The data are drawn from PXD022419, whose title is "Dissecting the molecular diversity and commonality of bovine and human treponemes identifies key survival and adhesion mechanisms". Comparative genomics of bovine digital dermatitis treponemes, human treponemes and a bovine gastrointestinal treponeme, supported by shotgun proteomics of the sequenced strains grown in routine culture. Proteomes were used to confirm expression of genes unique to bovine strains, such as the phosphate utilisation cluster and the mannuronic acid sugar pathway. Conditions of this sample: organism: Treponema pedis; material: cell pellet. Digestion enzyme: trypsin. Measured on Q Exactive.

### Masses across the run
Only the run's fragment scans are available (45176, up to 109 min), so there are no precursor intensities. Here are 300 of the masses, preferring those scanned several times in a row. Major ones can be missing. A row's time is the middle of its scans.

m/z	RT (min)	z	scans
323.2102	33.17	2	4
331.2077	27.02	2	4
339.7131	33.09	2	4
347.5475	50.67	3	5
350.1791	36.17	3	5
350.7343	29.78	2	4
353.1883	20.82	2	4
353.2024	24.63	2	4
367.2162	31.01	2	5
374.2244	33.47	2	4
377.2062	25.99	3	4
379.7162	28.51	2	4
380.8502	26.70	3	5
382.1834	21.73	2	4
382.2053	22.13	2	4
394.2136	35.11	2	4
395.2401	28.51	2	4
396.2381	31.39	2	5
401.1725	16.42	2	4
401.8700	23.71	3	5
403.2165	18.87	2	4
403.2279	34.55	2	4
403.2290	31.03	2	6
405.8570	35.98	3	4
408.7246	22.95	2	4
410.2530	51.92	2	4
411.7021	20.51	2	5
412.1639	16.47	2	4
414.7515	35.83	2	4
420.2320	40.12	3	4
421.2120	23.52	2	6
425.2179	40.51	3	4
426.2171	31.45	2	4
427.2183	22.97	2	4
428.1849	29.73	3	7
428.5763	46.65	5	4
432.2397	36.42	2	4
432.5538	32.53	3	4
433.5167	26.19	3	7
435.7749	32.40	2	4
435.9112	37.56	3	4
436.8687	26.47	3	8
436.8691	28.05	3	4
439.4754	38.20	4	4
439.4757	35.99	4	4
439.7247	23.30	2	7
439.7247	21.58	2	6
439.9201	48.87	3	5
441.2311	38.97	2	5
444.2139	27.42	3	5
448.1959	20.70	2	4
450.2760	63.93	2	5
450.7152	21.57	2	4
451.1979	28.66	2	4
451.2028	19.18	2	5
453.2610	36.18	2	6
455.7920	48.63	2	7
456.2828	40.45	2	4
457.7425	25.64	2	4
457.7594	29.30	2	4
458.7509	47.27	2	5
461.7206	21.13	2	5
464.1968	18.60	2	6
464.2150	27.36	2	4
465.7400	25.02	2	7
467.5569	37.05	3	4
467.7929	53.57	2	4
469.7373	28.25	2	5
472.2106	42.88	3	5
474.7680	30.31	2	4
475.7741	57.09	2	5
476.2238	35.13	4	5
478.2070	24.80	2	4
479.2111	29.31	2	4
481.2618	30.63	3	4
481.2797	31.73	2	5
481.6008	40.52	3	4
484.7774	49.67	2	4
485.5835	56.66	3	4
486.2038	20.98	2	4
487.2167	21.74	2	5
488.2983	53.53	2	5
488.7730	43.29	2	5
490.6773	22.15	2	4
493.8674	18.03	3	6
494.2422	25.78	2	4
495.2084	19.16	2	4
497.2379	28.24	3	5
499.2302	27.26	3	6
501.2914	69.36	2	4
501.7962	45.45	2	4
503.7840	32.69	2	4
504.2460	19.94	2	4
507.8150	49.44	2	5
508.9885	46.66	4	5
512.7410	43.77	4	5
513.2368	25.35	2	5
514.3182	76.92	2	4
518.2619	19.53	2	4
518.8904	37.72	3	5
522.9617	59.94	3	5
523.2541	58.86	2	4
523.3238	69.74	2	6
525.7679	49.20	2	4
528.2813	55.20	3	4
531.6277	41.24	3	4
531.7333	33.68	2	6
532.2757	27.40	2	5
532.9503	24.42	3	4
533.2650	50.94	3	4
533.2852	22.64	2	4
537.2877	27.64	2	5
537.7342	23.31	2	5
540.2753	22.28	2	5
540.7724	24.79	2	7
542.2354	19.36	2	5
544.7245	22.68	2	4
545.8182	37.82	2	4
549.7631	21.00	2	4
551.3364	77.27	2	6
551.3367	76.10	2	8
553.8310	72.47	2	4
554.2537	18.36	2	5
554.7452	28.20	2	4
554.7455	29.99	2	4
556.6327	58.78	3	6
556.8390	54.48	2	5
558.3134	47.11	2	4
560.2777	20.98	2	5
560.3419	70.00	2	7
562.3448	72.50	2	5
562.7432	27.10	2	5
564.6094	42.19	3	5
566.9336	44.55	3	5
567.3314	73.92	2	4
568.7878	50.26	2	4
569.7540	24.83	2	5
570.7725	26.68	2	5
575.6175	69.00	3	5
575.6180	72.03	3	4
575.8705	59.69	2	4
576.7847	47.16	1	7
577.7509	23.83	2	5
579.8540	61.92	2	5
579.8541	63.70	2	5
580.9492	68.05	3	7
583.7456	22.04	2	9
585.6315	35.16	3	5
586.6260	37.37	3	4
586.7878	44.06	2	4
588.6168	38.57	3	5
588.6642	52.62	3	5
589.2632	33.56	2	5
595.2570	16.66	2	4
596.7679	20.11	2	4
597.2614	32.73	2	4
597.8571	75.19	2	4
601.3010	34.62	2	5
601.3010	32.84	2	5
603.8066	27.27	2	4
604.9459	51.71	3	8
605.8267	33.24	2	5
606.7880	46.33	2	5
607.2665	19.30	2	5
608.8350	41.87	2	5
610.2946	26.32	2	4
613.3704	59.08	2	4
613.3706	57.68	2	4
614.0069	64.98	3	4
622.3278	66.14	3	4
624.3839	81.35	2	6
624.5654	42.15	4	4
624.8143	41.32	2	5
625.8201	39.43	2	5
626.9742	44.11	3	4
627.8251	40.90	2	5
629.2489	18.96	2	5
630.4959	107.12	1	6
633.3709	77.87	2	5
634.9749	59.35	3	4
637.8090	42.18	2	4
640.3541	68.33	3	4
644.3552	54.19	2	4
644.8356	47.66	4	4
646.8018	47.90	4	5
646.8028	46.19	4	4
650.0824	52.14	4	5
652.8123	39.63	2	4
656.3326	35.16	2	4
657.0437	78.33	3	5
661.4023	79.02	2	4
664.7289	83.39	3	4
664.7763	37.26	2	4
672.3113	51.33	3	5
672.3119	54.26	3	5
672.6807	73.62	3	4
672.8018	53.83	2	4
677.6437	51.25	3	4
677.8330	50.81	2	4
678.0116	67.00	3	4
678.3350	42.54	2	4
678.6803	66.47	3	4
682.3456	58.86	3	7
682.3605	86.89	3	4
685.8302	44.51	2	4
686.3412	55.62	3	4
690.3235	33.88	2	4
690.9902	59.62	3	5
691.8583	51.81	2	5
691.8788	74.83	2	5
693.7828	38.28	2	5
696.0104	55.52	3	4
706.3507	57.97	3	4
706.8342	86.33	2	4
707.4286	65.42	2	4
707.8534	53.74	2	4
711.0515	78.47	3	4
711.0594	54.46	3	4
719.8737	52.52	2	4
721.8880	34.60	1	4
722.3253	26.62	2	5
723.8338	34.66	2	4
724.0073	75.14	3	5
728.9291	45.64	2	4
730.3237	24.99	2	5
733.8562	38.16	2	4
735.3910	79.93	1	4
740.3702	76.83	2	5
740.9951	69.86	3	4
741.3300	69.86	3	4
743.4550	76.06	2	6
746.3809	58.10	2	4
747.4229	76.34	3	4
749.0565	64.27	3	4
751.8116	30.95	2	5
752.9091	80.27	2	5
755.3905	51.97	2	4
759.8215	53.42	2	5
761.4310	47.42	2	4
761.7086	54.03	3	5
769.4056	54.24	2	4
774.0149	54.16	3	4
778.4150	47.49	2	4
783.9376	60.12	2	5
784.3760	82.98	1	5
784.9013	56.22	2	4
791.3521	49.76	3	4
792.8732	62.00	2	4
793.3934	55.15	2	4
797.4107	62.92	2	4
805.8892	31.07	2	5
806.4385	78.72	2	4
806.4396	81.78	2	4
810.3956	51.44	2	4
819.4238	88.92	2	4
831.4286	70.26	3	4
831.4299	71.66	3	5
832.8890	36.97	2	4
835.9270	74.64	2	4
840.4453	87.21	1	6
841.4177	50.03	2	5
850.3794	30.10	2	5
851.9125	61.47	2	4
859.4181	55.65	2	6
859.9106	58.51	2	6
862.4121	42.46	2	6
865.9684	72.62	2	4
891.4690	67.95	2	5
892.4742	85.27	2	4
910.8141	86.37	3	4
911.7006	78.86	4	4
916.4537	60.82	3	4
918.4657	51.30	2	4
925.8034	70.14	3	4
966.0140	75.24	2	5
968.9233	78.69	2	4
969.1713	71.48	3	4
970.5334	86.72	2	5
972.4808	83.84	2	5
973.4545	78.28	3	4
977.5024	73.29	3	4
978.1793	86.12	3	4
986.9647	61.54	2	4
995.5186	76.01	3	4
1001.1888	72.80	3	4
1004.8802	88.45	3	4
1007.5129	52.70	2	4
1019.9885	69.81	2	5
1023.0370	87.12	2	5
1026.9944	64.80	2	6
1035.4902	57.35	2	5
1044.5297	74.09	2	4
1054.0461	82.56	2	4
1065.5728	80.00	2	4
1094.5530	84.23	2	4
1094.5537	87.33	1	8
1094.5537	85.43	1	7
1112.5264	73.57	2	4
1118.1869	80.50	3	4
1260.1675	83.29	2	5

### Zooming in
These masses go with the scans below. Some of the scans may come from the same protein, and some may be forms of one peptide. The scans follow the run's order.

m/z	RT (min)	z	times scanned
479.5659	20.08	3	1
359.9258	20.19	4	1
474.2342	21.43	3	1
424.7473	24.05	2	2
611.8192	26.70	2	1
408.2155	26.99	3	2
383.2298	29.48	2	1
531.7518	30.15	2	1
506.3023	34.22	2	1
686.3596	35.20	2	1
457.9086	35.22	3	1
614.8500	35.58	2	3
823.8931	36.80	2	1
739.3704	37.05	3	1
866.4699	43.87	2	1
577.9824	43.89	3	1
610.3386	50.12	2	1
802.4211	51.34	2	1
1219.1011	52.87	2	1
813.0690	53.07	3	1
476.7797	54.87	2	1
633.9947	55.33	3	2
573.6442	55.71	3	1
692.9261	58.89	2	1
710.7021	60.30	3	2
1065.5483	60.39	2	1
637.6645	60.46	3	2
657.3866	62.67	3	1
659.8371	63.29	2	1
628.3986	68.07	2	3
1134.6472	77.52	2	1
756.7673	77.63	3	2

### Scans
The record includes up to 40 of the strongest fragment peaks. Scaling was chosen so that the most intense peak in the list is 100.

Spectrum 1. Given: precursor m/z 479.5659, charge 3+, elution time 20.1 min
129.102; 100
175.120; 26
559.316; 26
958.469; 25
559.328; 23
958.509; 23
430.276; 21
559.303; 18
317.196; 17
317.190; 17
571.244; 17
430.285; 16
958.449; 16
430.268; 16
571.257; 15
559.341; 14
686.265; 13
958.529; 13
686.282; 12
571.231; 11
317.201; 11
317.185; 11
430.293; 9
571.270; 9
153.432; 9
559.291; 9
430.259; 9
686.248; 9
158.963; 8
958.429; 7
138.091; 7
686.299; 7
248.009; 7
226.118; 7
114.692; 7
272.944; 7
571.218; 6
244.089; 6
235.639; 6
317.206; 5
Call: M(+15.99)RESDDKEIAAR (0.90)
From: Antigen p83/100 (TPE_2735, S5ZR96, Treponema pedis)
Matched peaks:
175.12  y1+
317.20  y3+
430.28  y4+
559.32  y5+
571.24  b5-CH4SO+

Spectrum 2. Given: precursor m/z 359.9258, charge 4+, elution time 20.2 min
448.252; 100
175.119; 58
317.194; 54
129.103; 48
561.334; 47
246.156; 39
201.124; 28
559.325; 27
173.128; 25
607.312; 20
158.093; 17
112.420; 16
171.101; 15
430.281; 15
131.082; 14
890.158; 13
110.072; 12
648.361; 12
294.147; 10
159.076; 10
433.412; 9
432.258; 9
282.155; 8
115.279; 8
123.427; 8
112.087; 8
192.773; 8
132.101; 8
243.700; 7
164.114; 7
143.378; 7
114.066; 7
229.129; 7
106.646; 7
The same neutral mass as scan 1, in a different charge state and at about the same time. The peaks in common include that scan's y1+, y3+, y4+ and y5+.
Call: M(+15.99)RESDDKEIAAR (0.90)
From: Antigen p83/100 (TPE_2735, S5ZR96, Treponema pedis)
Matched peaks:
112.09  Imm-R-NH3
158.09  y1-NH3+
175.12  y1+
229.13  y2-NH3+
246.16  y2+
317.19  y3+
430.28  y4+
559.33  y5+

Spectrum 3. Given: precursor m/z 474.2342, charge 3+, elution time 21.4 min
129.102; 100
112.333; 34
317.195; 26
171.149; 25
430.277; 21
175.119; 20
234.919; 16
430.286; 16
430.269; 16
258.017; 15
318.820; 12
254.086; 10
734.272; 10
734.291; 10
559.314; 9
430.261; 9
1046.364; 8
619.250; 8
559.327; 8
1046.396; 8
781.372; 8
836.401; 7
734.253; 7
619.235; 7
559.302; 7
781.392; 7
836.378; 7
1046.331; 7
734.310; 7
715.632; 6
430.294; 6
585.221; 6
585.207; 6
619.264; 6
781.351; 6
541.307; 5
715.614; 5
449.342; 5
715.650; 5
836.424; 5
Compared with scan 2, the neutral mass is about 15.99 Da lighter. Recurring here: that scan's y1+, y3+, y4+ and y5+.
Call: MRESDDKEIAAR (0.99)
From: Antigen p83/100 (TPE_2735, S5ZR96, Treponema pedis)
Matched peaks:
175.12  y1+
317.20  y3+
430.28  y4+
541.31  y5-H2O+
559.31  y5+
619.25  b5+
734.27  b6+

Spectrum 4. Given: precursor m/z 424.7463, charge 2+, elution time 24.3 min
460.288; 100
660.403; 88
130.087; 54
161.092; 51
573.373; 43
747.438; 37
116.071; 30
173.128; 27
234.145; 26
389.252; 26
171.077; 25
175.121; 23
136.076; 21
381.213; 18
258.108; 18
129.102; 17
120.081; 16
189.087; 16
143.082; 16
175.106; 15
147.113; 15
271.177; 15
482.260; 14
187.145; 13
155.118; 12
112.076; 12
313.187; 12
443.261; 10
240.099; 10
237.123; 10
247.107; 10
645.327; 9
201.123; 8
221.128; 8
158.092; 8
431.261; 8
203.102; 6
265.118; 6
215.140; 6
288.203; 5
Call: TSSIATIR (0.99)
From: Antigen p83/100 (TPE_2735, S5ZR96, Treponema pedis)
Matched peaks:
158.09  y1-NH3+
161.09  a2+
171.08  b2-H2O+
173.13  SI-CO internal
175.12  y1+
187.15  TI-CO internal
189.09  b2+
201.12  SI internal
215.14  TI internal
258.11  b3-H2O+
271.18  y2-NH3+
288.20  y2+
389.25  y3+
443.26  y4-NH3+
460.29  y4+
573.37  y5+
660.40  y6+
747.44  y7+

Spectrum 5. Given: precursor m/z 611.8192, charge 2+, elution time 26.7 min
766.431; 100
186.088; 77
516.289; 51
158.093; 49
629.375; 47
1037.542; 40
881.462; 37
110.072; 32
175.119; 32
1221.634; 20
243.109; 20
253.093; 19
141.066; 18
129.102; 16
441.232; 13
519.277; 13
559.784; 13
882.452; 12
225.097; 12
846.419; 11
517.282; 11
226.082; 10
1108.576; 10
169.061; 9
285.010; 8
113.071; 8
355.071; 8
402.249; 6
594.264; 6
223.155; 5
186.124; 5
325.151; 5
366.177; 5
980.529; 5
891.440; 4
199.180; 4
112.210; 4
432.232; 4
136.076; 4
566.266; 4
Call: NAGVDHINNLR (0.99)
From: Antigen p83/100 (TPE_2735, S5ZR96, Treponema pedis)
Matched peaks:
110.07  Imm-H
158.09  a2+
169.06  b2-NH3+
175.12  y1+
186.09  b2+
225.10  b3-H2O+
226.08  b3-NH3+
243.11  b3+
253.09  DH internal
325.15  b4-NH3+
366.18  DHI internal
402.25  y3+
432.23  y7-H2O++
441.23  y7++
516.29  y4+
519.28  y9++
566.27  a6+
594.26  b6+
629.38  y5+
766.43  y6+
881.46  y7+
980.53  y8+
1037.54  y9+
1108.58  y10+

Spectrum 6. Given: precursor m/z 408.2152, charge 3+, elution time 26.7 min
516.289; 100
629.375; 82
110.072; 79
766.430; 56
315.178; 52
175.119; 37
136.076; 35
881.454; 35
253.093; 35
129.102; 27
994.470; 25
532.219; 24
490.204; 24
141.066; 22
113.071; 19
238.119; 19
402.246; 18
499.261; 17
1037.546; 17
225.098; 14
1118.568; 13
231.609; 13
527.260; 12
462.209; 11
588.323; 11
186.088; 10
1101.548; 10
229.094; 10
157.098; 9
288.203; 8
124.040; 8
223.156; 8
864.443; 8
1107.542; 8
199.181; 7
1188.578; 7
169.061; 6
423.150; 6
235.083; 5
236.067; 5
Same neutral mass as scan 5, at another charge and at about the same time. Shared peaks include scan 5's b2+, y1+, y3+, y4+, y5+, y6+, y7+ and y9+.
Call: NAGVDHINNLR (0.99)
From: Antigen p83/100 (TPE_2735, S5ZR96, Treponema pedis)
Matched peaks:
110.07  Imm-H
129.10  GV-CO internal
157.10  GV internal
169.06  b2-NH3+
175.12  y1+
186.09  b2+
225.10  b3-H2O+
229.09  NN internal
253.09  DH internal
288.20  y2+
402.25  y3+
499.26  y4-NH3+
516.29  y4+
629.38  y5+
766.43  y6+
864.44  y7-NH3+
881.45  y7+
1037.55  y9+

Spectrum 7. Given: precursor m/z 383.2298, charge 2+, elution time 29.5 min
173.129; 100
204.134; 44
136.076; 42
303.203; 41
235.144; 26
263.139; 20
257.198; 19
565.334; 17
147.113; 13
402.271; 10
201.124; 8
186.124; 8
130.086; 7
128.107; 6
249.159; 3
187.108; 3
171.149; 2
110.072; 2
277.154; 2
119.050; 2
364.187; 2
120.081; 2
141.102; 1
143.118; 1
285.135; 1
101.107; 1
Call: SLYVVGK (0.99)
From: Antigen p83/100 (TPE_2735, S5ZR96, Treponema pedis)
Matched peaks:
101.11  Imm-K
130.09  y1-NH3+
136.08  Imm-Y
147.11  y1+
173.13  a2+
186.12  y2-H2O+
187.11  y2-NH3+
201.12  b2+
204.13  y2+
235.14  YV-CO internal
249.16  LY-CO internal
263.14  YV internal
277.15  LY internal
303.20  y3+
364.19  b3+
402.27  y4+
565.33  y5+

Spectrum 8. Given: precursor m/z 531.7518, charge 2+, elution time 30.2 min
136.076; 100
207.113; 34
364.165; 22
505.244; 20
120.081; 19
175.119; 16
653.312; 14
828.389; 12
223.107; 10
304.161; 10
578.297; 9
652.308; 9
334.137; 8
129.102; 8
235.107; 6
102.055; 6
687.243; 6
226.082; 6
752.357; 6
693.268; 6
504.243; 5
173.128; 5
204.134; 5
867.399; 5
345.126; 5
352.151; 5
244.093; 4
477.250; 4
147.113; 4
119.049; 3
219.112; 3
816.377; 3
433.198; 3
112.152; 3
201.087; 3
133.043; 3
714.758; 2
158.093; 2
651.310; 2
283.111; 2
Call: AYSYTLC(+57.02)GK (0.99)
From: Aminoglycoside phosphotransferase domain-containing protein (TPE_1761, S5ZVD0, Treponema pedis)
Matched peaks:
129.10  y1-H2O+
133.04  Imm-C(cam)
136.08  Imm-Y
147.11  y1+
204.13  y2+
207.11  a2+
235.11  b2+
334.14  SYT-H2O internal
352.15  SYT internal
364.17  y3+
477.25  y4+
578.30  y5+
828.39  y7+

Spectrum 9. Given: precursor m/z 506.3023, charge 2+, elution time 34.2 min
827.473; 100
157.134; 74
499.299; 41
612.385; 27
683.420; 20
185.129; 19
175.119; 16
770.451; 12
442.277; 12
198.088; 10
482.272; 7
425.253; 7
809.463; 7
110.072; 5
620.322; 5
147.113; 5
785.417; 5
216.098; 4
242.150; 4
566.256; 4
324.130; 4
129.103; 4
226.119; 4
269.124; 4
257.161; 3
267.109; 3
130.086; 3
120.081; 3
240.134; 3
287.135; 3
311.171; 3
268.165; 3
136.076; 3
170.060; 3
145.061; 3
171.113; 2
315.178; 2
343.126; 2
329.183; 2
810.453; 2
Call: AIGSALGPAVR (0.99)
From: Antigen p83/100 (TPE_2735, S5ZR96, Treponema pedis)
Matched peaks:
145.06  GS internal
157.13  a2+
171.11  IG internal
175.12  y1+
185.13  b2+
198.09  GSA-H2O internal
216.10  GSA internal
226.12  GPA internal
242.15  b3+
257.16  y2-NH3+
268.17  LGP internal
311.17  b4-H2O+
329.18  b4+
425.25  y4-NH3+
442.28  y4+
482.27  y5-NH3+
499.30  y5+
612.39  y6+
683.42  y7+
770.45  y8+
809.46  y9-H2O+
810.45  y9-NH3+
827.47  y9+

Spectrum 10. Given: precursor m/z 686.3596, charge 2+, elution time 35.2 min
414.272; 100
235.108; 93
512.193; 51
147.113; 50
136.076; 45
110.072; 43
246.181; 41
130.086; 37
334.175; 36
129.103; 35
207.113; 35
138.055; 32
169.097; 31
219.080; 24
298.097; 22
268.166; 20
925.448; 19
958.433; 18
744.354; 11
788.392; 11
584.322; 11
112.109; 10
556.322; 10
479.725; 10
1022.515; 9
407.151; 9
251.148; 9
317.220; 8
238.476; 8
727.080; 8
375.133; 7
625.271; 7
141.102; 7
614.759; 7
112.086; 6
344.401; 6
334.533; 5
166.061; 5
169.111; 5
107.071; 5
Call: YAVIHC(+57.02)VDPAVK (0.99)
From: Antigen p83/100 (TPE_2735, S5ZR96, Treponema pedis)
Matched peaks:
110.07  Imm-H
129.10  y1-H2O+
130.09  y1-NH3+
136.08  Imm-Y
141.10  PA-CO internal
147.11  y1+
169.10  PA internal
207.11  a2+
235.11  b2+
246.18  y2+
251.15  IH internal
268.17  PAV internal
298.10  HC(+57.02) internal
317.22  y3+
334.18  b3+
375.13  C(+57.02)VD internal
414.27  y4+
479.73  b8++
512.19  HC(+57.02)VD internal
556.32  a5+
584.32  b5+
744.35  b6+
788.39  y7+
925.45  y8+
958.43  b8+

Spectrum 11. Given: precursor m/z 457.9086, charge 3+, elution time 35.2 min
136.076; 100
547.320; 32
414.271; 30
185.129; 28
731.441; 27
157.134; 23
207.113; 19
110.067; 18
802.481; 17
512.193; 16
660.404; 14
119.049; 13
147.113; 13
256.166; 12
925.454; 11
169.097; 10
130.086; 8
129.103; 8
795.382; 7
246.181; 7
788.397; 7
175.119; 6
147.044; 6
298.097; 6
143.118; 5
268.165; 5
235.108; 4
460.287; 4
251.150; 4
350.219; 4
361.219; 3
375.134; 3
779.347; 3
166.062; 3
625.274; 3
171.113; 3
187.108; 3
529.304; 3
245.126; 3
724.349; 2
Same neutral mass as scan 10, at another charge and at about the same time. The peaks in common include scan 10's b2+, y1+, y2+, y4+, y7+ and y8+.
Call: YAVIHC(+57.02)VDPAVK (0.99)
From: Antigen p83/100 (TPE_2735, S5ZR96, Treponema pedis)
Matched peaks:
129.10  y1-H2O+
130.09  y1-NH3+
136.08  Imm-Y
143.12  AV-CO internal
147.11  y1+
169.10  PA internal
171.11  AV internal
207.11  a2+
235.11  b2+
246.18  y2+
251.15  IH internal
268.17  PAV internal
298.10  HC(+57.02) internal
350.22  VIH internal
375.13  C(+57.02)VD internal
414.27  y4+
512.19  HC(+57.02)VD internal
529.30  y5+
788.40  y7+
925.45  y8+
Probable second peptide in the scan: LAAISVVSR (2+, m/z 458.29): y1+ 175.12, b2+ 185.13, b3+ 256.17, y3+ 361.22, y4+ 460.29, y5+ 547.32, y6+ 660.40, y7+ 731.44, y8+ 802.48

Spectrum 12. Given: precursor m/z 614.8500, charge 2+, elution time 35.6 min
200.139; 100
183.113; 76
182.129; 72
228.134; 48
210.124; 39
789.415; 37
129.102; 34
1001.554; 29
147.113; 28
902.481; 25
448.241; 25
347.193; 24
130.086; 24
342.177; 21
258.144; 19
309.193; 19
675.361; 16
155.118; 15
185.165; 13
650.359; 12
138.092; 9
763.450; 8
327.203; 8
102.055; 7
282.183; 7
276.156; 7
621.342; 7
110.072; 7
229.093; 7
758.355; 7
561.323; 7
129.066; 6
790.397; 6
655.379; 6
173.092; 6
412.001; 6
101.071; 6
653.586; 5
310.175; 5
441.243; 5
Call: QVVLNNLTAEK (0.99)
From: Antigen p83/100 (TPE_2735, S5ZR96, Treponema pedis)
Matched peaks:
101.07  a1+
102.06  Imm-E
129.10  y1-H2O+
130.09  y1-NH3+
147.11  y1+
173.09  TA internal
200.14  a2+
210.12  b2-H2O+
228.13  b2+
229.09  NN internal
258.14  y2-H2O+
276.16  y2+
309.19  b3-H2O+
310.18  b3-NH3+
327.20  b3+
342.18  LNN internal
347.19  y3+
441.24  VLNN internal
448.24  y4+
561.32  y5+
650.36  b6-H2O+
675.36  y6+
763.45  b7-H2O+
789.42  y7+
1001.55  y9+

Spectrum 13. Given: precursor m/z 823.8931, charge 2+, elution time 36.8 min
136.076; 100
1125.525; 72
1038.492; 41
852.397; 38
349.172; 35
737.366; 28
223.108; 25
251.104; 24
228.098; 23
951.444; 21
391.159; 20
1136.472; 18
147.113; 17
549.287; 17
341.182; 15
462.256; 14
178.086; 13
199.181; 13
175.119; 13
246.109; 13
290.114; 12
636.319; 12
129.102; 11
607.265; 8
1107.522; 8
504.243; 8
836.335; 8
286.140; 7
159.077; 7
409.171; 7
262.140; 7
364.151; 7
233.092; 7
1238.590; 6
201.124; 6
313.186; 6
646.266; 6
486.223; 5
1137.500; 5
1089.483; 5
Call: YSGTLSSVDTSSISDK (0.99)
From: Antigen p83/100 (TPE_2735, S5ZR96, Treponema pedis)
Matched peaks:
129.10  y1-H2O+
136.08  Imm-Y
147.11  y1+
159.08  GT internal
201.12  LS internal
223.11  a2+
228.10  SGT-H2O internal
233.09  b2-H2O+
246.11  SGT internal
251.10  b2+
262.14  y2+
290.11  b3-H2O+
349.17  y3+
391.16  b4-H2O+
409.17  b4+
462.26  y4+
504.24  b5-H2O+
549.29  y5+
636.32  y6+
737.37  y7+
852.40  y8+
1038.49  y10+
1107.52  y11-H2O+
1125.53  y11+

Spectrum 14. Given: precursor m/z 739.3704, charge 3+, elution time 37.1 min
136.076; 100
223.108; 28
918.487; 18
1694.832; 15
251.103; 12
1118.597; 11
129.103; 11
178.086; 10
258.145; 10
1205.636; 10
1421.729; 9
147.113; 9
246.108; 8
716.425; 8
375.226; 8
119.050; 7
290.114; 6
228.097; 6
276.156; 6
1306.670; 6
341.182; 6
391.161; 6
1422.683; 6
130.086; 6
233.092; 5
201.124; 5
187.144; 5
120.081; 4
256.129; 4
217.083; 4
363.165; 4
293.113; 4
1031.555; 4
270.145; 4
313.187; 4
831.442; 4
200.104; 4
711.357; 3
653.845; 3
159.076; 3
Against scan 13, this peptide measures about 569.32 Da heavier. Recurring here: scan 13's b2+ and y1+. Moved by the same mass: that scan's y2+ to 831.44 (y7+ here), y3+ to 918.49 (y8+ here), y4+ to 1031.56 (y9+ here), y5+ to 1118.60 (y10+ here), y6+ to 1205.64 (y11+ here).
Call: YSGTLSSVDTSSISDKNVVEK (0.99)
From: Antigen p83/100 (TPE_2735, S5ZR96, Treponema pedis)
Matched peaks:
129.10  y1-H2O+
130.09  y1-NH3+
136.08  Imm-Y
147.11  y1+
159.08  GT internal
201.12  LS internal
217.08  DT internal
223.11  a2+
228.10  SGT-H2O internal
233.09  b2-H2O+
246.11  SGT internal
251.10  b2+
258.15  y2-H2O+
276.16  y2+
290.11  b3-H2O+
313.19  NVV internal
375.23  y3+
391.16  b4-H2O+
653.85  y12++
711.36  y13++
716.43  y6+
831.44  y7+
918.49  y8+
1031.56  y9+
1118.60  y10+
1205.64  y11+
1306.67  y12+
1421.73  y13+
1694.83  y16+

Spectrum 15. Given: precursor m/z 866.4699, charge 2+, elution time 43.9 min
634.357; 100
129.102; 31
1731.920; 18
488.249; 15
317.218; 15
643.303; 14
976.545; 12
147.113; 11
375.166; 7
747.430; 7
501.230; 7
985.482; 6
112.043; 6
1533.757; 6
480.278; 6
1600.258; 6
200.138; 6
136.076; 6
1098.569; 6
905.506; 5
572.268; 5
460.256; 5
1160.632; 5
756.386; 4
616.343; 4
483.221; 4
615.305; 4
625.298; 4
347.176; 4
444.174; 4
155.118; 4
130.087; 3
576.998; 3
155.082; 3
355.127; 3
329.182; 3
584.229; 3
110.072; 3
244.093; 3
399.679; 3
Call: KAEGDAAIASAIPGYGLK (0.99)
From: Antigen p83/100 (TPE_2735, S5ZR96, Treponema pedis)
Matched peaks:
129.10  y1-H2O+
130.09  y1-NH3+
136.08  Imm-Y
147.11  y1+
155.08  PG internal
200.14  b2+
244.09  GDA internal
317.22  y3+
329.18  b3+
375.17  PGYG internal
480.28  y4+
483.22  b5-H2O+
488.25  PGYGL internal
501.23  b5+
572.27  b6+
615.31  a7+
625.30  b7-H2O+
634.36  y6+
643.30  b7+
747.43  y7+
756.39  b8+
905.51  y9+
976.55  y10+
985.48  b11+
1098.57  b12+
1731.92  prec+

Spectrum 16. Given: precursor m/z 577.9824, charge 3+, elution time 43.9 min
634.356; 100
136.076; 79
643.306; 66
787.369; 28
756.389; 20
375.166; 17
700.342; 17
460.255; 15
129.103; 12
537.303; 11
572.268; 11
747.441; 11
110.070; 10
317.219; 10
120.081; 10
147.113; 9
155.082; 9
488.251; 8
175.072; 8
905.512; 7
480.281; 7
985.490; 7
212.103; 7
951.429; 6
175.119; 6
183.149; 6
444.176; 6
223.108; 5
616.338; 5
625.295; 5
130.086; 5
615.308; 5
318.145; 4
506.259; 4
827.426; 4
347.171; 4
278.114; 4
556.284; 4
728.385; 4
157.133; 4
The same neutral mass as scan 15, in a different charge state and at about the same time. Recurring here: scan 15's b8+, b11+, y1+, y3+, y4+, y6+, y7+ and y9+.
Call: KAEGDAAIASAIPGYGLK (0.99)
From: Antigen p83/100 (TPE_2735, S5ZR96, Treponema pedis)
Matched peaks:
129.10  y1-H2O+
130.09  y1-NH3+
136.08  Imm-Y
147.11  y1+
155.08  PG internal
278.11  GYG internal
317.22  y3+
318.15  PGY internal
375.17  PGYG internal
480.28  y4+
488.25  PGYGL internal
537.30  y5+
572.27  b6+
615.31  a7+
625.30  b7-H2O+
634.36  y6+
643.31  b7+
747.44  y7+
756.39  b8+
827.43  b9+
905.51  y9+
985.49  b11+

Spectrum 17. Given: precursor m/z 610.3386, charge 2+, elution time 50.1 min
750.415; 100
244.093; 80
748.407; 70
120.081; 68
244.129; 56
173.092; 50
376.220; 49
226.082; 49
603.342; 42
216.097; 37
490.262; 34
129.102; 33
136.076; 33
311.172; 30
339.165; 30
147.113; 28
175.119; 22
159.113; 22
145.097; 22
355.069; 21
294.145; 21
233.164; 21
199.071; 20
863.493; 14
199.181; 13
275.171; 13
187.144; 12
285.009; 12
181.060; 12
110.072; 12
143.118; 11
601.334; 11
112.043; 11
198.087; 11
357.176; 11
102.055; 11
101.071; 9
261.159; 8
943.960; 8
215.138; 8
Call: ENLLFLNTGAK (0.99)
From: Aminoglycoside phosphotransferase domain-containing protein (TPE_1761, S5ZVD0, Treponema pedis)
Matched peaks:
102.06  a1+
120.08  Imm-F
129.10  y1-H2O+
147.11  y1+
216.10  a2+
226.08  b2-H2O+
233.16  LF-CO internal
244.09  b2+
261.16  LF internal
275.17  y3+
339.17  b3-H2O+
357.18  b3+
376.22  y4+
490.26  y5+
601.33  prec-H2O++
603.34  y6+
750.42  y7+
863.49  y8+

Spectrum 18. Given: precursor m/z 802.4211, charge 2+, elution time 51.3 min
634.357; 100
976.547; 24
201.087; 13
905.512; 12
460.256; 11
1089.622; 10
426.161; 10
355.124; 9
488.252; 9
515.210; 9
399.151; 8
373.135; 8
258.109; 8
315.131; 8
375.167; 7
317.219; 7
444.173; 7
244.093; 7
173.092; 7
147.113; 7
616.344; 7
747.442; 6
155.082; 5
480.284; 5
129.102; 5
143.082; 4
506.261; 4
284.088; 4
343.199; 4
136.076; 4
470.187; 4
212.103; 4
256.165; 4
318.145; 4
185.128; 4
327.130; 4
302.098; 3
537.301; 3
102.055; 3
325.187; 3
Relative to scan 15, the neutral mass is about 128.10 Da lighter. The peaks in common include scan 15's y1+, y3+, y4+, y6+, y7+, y9+ and y10+. Shifted by that mass: scan 15's b3+ to 201.09 (b2+ here), b5+ to 373.14 (b4+ here), b6+ to 444.17 (b5+ here), b7+ to 515.21 (b6+ here).
Call: AEGDAAIASAIPGYGLK (0.99)
From: Antigen p83/100 (TPE_2735, S5ZR96, Treponema pedis)
Matched peaks:
102.06  Imm-E
129.10  y1-H2O+
136.08  Imm-Y
143.08  AA internal
147.11  y1+
155.08  PG internal
173.09  a2+
185.13  AI internal
201.09  b2+
244.09  GDA internal
256.17  AAI internal
258.11  b3+
284.09  EGD-H2O internal
302.10  EGD internal
315.13  GDAA internal
317.22  y3+
318.15  PGY internal
343.20  AIAS internal
355.12  b4-H2O+
373.14  b4+
375.17  PGYG internal
426.16  b5-H2O+
444.17  b5+
480.28  y4+
488.25  PGYGL internal
515.21  b6+
537.30  y5+
634.36  y6+
747.44  y7+
905.51  y9+
976.55  y10+
1089.62  y11+

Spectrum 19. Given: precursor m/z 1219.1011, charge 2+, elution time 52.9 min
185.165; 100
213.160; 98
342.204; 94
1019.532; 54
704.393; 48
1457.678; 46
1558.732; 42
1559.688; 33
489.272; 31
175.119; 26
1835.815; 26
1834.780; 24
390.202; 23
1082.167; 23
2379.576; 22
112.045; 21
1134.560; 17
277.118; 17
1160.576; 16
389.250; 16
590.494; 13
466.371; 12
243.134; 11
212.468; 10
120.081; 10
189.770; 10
Call: VIEFINYTGEHDTVDSVETIR (0.99)
From: Antigen p83/100 (TPE_2735, S5ZR96, Treponema pedis)
Matched peaks:
120.08  Imm-F
175.12  y1+
185.17  a2+
213.16  b2+
243.13  IE internal
277.12  EF internal
342.20  b3+
389.25  y3+
390.20  IEF internal
489.27  b4+
704.39  y6+
1019.53  y9+
1134.56  y10+
1457.68  y13+
1558.73  y14+
1835.82  y16+

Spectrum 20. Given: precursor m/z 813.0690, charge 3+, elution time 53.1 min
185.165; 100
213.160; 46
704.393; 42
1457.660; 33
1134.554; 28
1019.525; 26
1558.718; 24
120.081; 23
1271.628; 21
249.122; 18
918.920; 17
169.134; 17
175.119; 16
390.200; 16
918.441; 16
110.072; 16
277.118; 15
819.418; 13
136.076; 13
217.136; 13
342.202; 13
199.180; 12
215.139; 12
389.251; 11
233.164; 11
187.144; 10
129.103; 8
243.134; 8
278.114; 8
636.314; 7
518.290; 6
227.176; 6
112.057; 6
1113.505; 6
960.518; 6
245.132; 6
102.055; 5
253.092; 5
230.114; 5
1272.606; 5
Same neutral mass as scan 19, in a different charge state and at about the same time. The peaks in common include that scan's b3+, y1+, y3+, y6+, y9+, y10+, y13+ and y14+.
Call: VIEFINYTGEHDTVDSVETIR (0.99)
From: Antigen p83/100 (TPE_2735, S5ZR96, Treponema pedis)
Matched peaks:
102.06  Imm-E
110.07  Imm-H
120.08  Imm-F
136.08  Imm-Y
175.12  y1+
185.17  a2+
187.14  TI-CO internal
213.16  b2+
215.14  TI internal
243.13  IE internal
249.12  EF-CO internal
253.09  HD internal
277.12  EF internal
278.11  NY internal
342.20  b3+
389.25  y3+
390.20  IEF internal
518.29  y4+
636.31  y11++
704.39  y6+
819.42  y7+
1019.53  y9+
1134.55  y10+
1271.63  y11+
1457.66  y13+
1558.72  y14+

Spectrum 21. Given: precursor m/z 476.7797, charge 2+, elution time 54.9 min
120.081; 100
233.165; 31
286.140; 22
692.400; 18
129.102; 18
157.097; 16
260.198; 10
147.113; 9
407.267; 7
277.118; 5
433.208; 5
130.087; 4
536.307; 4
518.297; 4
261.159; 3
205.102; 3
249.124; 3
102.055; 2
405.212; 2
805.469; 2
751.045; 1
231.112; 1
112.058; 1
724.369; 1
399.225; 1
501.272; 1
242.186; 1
Call: FIGVEFLK (0.99)
From: Aminoglycoside phosphotransferase domain-containing protein (TPE_1761, S5ZVD0, Treponema pedis)
Matched peaks:
102.06  Imm-E
120.08  Imm-F
129.10  y1-H2O+
130.09  y1-NH3+
147.11  y1+
157.10  GV internal
233.17  a2+
242.19  y2-H2O+
249.12  EF-CO internal
260.20  y2+
261.16  b2+
277.12  EF internal
286.14  GVE internal
399.23  IGVE internal
407.27  y3+
433.21  GVEF internal
518.30  y4-H2O+
536.31  y4+
692.40  y6+

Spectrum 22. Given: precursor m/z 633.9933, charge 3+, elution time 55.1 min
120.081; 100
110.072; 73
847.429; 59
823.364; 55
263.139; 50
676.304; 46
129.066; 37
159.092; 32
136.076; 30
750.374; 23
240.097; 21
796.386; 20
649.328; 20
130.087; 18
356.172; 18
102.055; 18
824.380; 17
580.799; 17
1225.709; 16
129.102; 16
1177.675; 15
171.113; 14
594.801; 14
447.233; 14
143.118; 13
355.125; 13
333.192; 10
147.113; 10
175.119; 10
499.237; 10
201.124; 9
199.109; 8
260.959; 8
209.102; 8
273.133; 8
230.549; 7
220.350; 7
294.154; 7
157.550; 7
Call: EQDLAHFLVPTTTNWK (0.90)
From: Aminoglycoside phosphotransferase domain-containing protein (TPE_1761, S5ZVD0, Treponema pedis)
Matched peaks:
102.06  a1+
110.07  Imm-H
120.08  Imm-F
129.10  y1-H2O+
130.09  y1-NH3+
147.11  y1+
159.09  Imm-W
171.11  PT-CO internal
199.11  PT internal
209.10  AH internal
240.10  b2-H2O+
333.19  y2+
355.13  b3-H2O+
356.17  AHF internal
447.23  y3+
649.33  y5+
676.30  b6-H2O+
750.37  y6+
823.36  b7-H2O+
847.43  y7+

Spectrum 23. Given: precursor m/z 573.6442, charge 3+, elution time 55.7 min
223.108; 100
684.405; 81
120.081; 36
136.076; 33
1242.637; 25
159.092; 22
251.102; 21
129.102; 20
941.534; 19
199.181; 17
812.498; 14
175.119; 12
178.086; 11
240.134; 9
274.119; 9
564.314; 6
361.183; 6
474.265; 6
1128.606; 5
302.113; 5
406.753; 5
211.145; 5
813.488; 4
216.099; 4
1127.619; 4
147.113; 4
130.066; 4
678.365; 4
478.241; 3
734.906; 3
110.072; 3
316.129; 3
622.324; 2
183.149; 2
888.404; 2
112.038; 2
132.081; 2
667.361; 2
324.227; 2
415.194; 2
Call: SYIIDWEKPLIGER (0.99)
From: Aminoglycoside phosphotransferase domain-containing protein (TPE_1761, S5ZVD0, Treponema pedis)
Matched peaks:
136.08  Imm-Y
159.09  Imm-W
175.12  y1+
183.15  PL-CO internal
211.15  PL internal
223.11  a2+
251.10  b2+
274.12  DW-CO internal
302.11  DW internal
316.13  WE internal
324.23  PLI internal
361.18  y3+
406.75  y7++
415.19  IDW internal
474.27  y4+
564.31  y9++
678.37  y11++
684.41  y6+
734.91  y12++
812.50  y7+
941.53  y8+
1127.62  y9+
1242.64  y10+

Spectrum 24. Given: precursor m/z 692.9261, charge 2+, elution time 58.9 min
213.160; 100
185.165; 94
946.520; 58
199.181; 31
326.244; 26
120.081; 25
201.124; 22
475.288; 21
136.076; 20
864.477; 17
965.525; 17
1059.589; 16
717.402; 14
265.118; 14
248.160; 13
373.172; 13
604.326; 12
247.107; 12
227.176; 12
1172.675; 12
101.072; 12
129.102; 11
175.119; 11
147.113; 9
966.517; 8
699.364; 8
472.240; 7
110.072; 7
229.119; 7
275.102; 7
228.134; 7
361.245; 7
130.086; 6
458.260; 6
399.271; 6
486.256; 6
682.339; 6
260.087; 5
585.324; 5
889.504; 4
Call: VILIGSDLVNITK (0.99)
From: Aminoglycoside phosphotransferase domain-containing protein (TPE_1761, S5ZVD0, Treponema pedis)
Matched peaks:
129.10  y1-H2O+
130.09  y1-NH3+
147.11  y1+
185.17  a2+
199.18  IL-CO internal
201.12  DL-CO internal
213.16  b2+
227.18  IL internal
228.13  NI internal
229.12  DL internal
248.16  y2+
260.09  GSD internal
326.24  b3+
361.25  y3+
373.17  IGSD internal
458.26  y4-NH3+
475.29  y4+
889.50  y8+
946.52  y9+

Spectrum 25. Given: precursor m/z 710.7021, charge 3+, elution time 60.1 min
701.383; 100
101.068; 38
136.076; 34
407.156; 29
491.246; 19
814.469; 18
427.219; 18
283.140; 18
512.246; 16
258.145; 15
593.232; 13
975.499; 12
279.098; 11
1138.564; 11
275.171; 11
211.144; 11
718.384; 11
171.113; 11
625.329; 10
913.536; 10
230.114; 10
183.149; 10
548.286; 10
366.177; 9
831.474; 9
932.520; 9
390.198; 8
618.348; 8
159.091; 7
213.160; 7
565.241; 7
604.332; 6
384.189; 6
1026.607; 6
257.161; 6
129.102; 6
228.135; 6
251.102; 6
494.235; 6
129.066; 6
Call: YDQWPGQTQIVIPLTDQK (0.99)
From: Antigen p83/100 (TPE_2735, S5ZR96, Treponema pedis)
Matched peaks:
129.10  y1-H2O+
136.08  Imm-Y
159.09  Imm-W
183.15  IP-CO internal
211.14  IP internal
213.16  IV internal
230.11  QT internal
251.10  a2+
257.16  y2-H2O+
258.15  y2-NH3+
275.17  y2+
279.10  b2+
283.14  PGQ internal
384.19  PGQT internal
390.20  y3+
407.16  b3+
427.22  PLTD internal
491.25  y4+
512.25  PGQTQ internal
565.24  a4+
593.23  b4+
604.33  y5+
625.33  PGQTQI internal
701.38  y6+
814.47  y7+
913.54  y8+
975.50  y17-NH3++

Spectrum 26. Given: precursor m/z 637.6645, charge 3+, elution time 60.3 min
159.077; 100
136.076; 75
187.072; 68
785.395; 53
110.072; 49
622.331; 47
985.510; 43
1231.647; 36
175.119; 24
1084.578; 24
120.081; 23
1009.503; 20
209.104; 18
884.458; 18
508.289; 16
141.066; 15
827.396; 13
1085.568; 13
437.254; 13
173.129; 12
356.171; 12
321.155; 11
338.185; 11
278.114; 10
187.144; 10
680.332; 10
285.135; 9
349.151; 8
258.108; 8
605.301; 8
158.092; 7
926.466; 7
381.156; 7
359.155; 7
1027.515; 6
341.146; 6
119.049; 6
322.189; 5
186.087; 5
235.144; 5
Call: DAATIAHFVTVYNAVYR (0.99)
From: Antigen p83/100 (TPE_2735, S5ZR96, Treponema pedis)
Matched peaks:
110.07  Imm-H
120.08  Imm-F
136.08  Imm-Y
158.09  y1-NH3+
159.08  a2+
175.12  y1+
186.09  NA internal
187.07  b2+
209.10  AH internal
258.11  b3+
278.11  YN internal
285.14  HF internal
321.16  y2-NH3+
322.19  IAH internal
338.19  y2+
341.15  b4-H2O+
349.15  YNA internal
356.17  AHF internal
359.16  b4+
437.25  y3+
508.29  y4+
605.30  y5-NH3+
622.33  y5+
680.33  b7+
785.40  y6+
827.40  b8+
884.46  y7+
926.47  b9+
985.51  y8+
1009.50  b10-H2O+
1027.52  b10+
1084.58  y9+
1231.65  y10+

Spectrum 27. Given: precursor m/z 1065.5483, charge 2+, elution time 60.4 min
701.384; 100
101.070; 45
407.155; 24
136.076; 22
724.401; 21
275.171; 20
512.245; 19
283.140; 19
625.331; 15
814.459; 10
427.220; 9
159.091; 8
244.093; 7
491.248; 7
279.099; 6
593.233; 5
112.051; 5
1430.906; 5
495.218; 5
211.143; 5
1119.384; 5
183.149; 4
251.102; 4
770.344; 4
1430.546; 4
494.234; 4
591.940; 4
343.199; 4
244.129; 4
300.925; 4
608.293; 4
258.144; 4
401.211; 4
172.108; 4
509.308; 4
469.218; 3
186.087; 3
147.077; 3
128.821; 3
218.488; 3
The same neutral mass as scan 25, at another charge and at about the same time. The peaks in common include that scan's b2+, b3+, b4+, y2+, y4+, y6+ and y7+.
Call: YDQWPGQTQIVIPLTDQK (0.90)
From: Antigen p83/100 (TPE_2735, S5ZR96, Treponema pedis)
Matched peaks:
101.07  Imm-Q
136.08  Imm-Y
159.09  Imm-W
183.15  IP-CO internal
186.09  GQ internal
211.14  IP internal
244.09  DQ internal
251.10  a2+
258.14  y2-NH3+
275.17  y2+
279.10  b2+
283.14  PGQ internal
343.20  TQI internal
407.16  b3+
427.22  PLTD internal
469.22  QWPG internal
491.25  y4+
512.25  PGQTQ internal
593.23  b4+
625.33  PGQTQI internal
701.38  y6+
814.46  y7+

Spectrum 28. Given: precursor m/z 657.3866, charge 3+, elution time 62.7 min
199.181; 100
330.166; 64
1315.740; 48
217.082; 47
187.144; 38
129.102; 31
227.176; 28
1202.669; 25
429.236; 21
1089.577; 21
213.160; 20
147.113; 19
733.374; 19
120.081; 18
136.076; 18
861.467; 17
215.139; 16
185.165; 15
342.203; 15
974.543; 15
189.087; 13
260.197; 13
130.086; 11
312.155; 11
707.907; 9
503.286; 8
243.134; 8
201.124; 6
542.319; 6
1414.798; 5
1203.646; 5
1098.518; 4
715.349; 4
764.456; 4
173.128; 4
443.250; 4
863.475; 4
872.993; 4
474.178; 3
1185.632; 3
Call: LLSELVLLDLKTENELK (0.99)
From: Antigen p83/100 (TPE_2735, S5ZR96, Treponema pedis)
Matched peaks:
129.10  y1-H2O+
130.09  y1-NH3+
147.11  y1+
173.13  LS-CO internal
185.17  LV-CO internal
189.09  SE-CO internal
199.18  a2+
201.12  LS internal
213.16  LV internal
215.14  EL-CO internal
217.08  SE internal
227.18  b2+
243.13  EL internal
260.20  y2+
312.16  LSE-H2O internal
330.17  LSE internal
342.20  ELV internal
429.24  SELV internal
443.25  b4+
503.29  y4+
707.91  y12++
733.37  y6+
764.46  y13++
861.47  y7+
863.48  y15-H2O++
974.54  y8+
1089.58  y9+
1185.63  y10-NH3+
1202.67  y10+
1315.74  y11+
1414.80  y12+

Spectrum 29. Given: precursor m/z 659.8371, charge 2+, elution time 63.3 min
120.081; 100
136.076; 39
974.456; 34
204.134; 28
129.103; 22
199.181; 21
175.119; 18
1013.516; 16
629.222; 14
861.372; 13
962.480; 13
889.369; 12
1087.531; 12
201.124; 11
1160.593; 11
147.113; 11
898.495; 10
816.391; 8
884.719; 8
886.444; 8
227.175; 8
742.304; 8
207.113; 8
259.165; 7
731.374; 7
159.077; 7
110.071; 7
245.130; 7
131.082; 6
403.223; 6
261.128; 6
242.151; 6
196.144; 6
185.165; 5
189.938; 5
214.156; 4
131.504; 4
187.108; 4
Call: TGFDADIFIIGK plus a sodium ion in place of a proton (+21.982 Da), site not determined (0.90)
From: Antigen p83/100 (TPE_2735, S5ZR96, Treponema pedis)
Matched peaks:
120.08  Imm-F
129.10  y1-H2O+
131.08  a2+
147.11  y1+
159.08  b2+
187.11  y2-NH3+
199.18  II-CO internal
204.13  y2+
227.18  II internal
629.22  b6+
742.30  b7+
861.37  a8+
889.37  b8+
898.50  y8+
1013.52  y9+
1160.59  y10+

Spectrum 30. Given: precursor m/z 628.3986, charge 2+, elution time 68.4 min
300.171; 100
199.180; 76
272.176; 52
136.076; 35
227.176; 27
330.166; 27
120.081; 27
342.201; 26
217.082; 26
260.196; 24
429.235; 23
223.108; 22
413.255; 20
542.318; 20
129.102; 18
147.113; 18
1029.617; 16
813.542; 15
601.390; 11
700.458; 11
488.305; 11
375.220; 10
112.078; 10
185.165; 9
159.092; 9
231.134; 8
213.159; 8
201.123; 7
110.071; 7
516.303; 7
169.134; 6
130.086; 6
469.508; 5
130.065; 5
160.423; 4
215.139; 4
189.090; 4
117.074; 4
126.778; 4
Compared with scan 28, this peptide measures about 714.36 Da lighter. Shared peaks include scan 28's b2+, y1+ and y2+. Moved by the same mass: that scan's y9+ to 375.22 (y3+ here), y10+ to 488.31 (y4+ here), y11+ to 601.39 (y5+ here), y12+ to 700.46 (y6+ here).
Call: LLSELVLLDLK (0.99)
From: Antigen p83/100 (TPE_2735, S5ZR96, Treponema pedis)
Matched peaks:
129.10  y1-H2O+
130.09  y1-NH3+
147.11  y1+
199.18  a2+
227.18  b2+
260.20  y2+
330.17  LSE internal
342.20  ELV internal
375.22  y3+
429.24  SELV internal
488.31  y4+
601.39  y5+
700.46  y6+
813.54  y7+
1029.62  y9+

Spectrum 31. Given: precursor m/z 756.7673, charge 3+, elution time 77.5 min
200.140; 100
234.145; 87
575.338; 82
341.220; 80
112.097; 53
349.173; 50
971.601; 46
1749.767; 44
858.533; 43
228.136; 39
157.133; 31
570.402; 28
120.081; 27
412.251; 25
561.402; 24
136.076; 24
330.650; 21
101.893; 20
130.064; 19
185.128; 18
Call: NLLAIAGTESGNGVIALVLIDSK (0.90)
From: Antigen p83/100 (TPE_2735, S5ZR96, Treponema pedis)
Matched peaks:
157.13  LA-CO internal
185.13  LA internal
200.14  a2+
228.14  b2+
234.15  y2+
341.22  b3+
349.17  y3+
412.25  b4+
575.34  y5+
858.53  y8+
971.60  y9+

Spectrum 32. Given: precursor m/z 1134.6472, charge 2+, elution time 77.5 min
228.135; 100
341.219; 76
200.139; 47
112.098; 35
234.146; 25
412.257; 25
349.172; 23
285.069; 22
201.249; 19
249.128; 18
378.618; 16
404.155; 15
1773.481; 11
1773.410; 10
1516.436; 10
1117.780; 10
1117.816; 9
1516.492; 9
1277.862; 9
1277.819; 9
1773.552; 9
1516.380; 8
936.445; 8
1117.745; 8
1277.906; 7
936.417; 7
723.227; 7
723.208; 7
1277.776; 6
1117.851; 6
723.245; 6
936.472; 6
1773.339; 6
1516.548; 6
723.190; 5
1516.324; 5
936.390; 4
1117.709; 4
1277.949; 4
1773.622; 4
Same neutral mass as scan 31, at another charge and at about the same time. Shared peaks include scan 31's b2+, b3+, b4+, y2+ and y3+.
Call: NLLAIAGTESGNGVIALVLIDSK (0.60); else none of these (0.40)
From: Antigen p83/100 (TPE_2735, S5ZR96, Treponema pedis), if the peptide is right
Matched peaks:
200.14  a2+
228.14  b2+
234.15  y2+
341.22  b3+
349.17  y3+
412.26  b4+

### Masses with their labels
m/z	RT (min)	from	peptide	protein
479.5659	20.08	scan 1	M(+15.99)RESDDKEIAAR	Antigen p83/100 (S5ZR96)
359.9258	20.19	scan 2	M(+15.99)RESDDKEIAAR	Antigen p83/100 (S5ZR96)
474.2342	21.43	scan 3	MRESDDKEIAAR	Antigen p83/100 (S5ZR96)
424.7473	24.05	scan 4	TSSIATIR	Antigen p83/100 (S5ZR96)
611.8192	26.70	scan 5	NAGVDHINNLR	Antigen p83/100 (S5ZR96)
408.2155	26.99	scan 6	NAGVDHINNLR	Antigen p83/100 (S5ZR96)
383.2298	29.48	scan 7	SLYVVGK	Antigen p83/100 (S5ZR96)
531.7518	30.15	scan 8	AYSYTLC(+57.02)GK	Aminoglycoside phosphotransferase domain-containing protein (S5ZVD0)
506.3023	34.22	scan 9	AIGSALGPAVR	Antigen p83/100 (S5ZR96)
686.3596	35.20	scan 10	YAVIHC(+57.02)VDPAVK	Antigen p83/100 (S5ZR96)
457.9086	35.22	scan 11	YAVIHC(+57.02)VDPAVK	Antigen p83/100 (S5ZR96)
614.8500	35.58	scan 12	QVVLNNLTAEK	Antigen p83/100 (S5ZR96)
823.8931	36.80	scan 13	YSGTLSSVDTSSISDK	Antigen p83/100 (S5ZR96)
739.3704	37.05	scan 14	YSGTLSSVDTSSISDKNVVEK	Antigen p83/100 (S5ZR96)
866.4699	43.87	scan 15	KAEGDAAIASAIPGYGLK	Antigen p83/100 (S5ZR96)
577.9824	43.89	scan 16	KAEGDAAIASAIPGYGLK	Antigen p83/100 (S5ZR96)
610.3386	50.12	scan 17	ENLLFLNTGAK	Aminoglycoside phosphotransferase domain-containing protein (S5ZVD0)
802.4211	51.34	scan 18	AEGDAAIASAIPGYGLK	Antigen p83/100 (S5ZR96)
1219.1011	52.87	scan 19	VIEFINYTGEHDTVDSVETIR	Antigen p83/100 (S5ZR96)
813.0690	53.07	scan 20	VIEFINYTGEHDTVDSVETIR	Antigen p83/100 (S5ZR96)
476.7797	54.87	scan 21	FIGVEFLK	Aminoglycoside phosphotransferase domain-containing protein (S5ZVD0)
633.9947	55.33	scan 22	EQDLAHFLVPTTTNWK	Aminoglycoside phosphotransferase domain-containing protein (S5ZVD0)
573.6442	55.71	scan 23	SYIIDWEKPLIGER	Aminoglycoside phosphotransferase domain-containing protein (S5ZVD0)
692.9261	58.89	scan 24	VILIGSDLVNITK	Aminoglycoside phosphotransferase domain-containing protein (S5ZVD0)
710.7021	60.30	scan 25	YDQWPGQTQIVIPLTDQK	Antigen p83/100 (S5ZR96)
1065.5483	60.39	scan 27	YDQWPGQTQIVIPLTDQK	Antigen p83/100 (S5ZR96)
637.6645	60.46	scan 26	DAATIAHFVTVYNAVYR	Antigen p83/100 (S5ZR96)
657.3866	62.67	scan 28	LLSELVLLDLKTENELK	Antigen p83/100 (S5ZR96)
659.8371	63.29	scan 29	TGFDADIFIIGK + a sodium ion in place of a proton (+21.982 Da) (site open)	Antigen p83/100 (S5ZR96)
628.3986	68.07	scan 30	LLSELVLLDLK	Antigen p83/100 (S5ZR96)
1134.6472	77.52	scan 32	NLLAIAGTESGNGVIALVLIDSK (uncertain)	Antigen p83/100 (S5ZR96), if the peptide is right
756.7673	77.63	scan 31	NLLAIAGTESGNGVIALVLIDSK	Antigen p83/100 (S5ZR96)

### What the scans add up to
- Scans 1, 2, 3, 4, 5, 6, 7, 9, 10, 11, 12, 13, 14, 15, 16, 18, 19, 20, 25, 26, 27, 28, 29, 30 and 31: 18 peptides of Antigen p83/100 (TPE_2735, S5ZR96, Treponema pedis). These scans cover residues 36-67, 77-111, 128-144, 156-166, 173-223, 395-412, 419-443 and 446-475 of its 566 residues. Scan 32 may belong here too.
- Scans 8, 17, 21, 22, 23 and 24: 6 peptides of Aminoglycoside phosphotransferase domain-containing protein (TPE_1761, S5ZVD0, Treponema pedis). These scans cover residues 61-71, 100-112, 253-261, 379-408 and 476-483 of its 495 residues.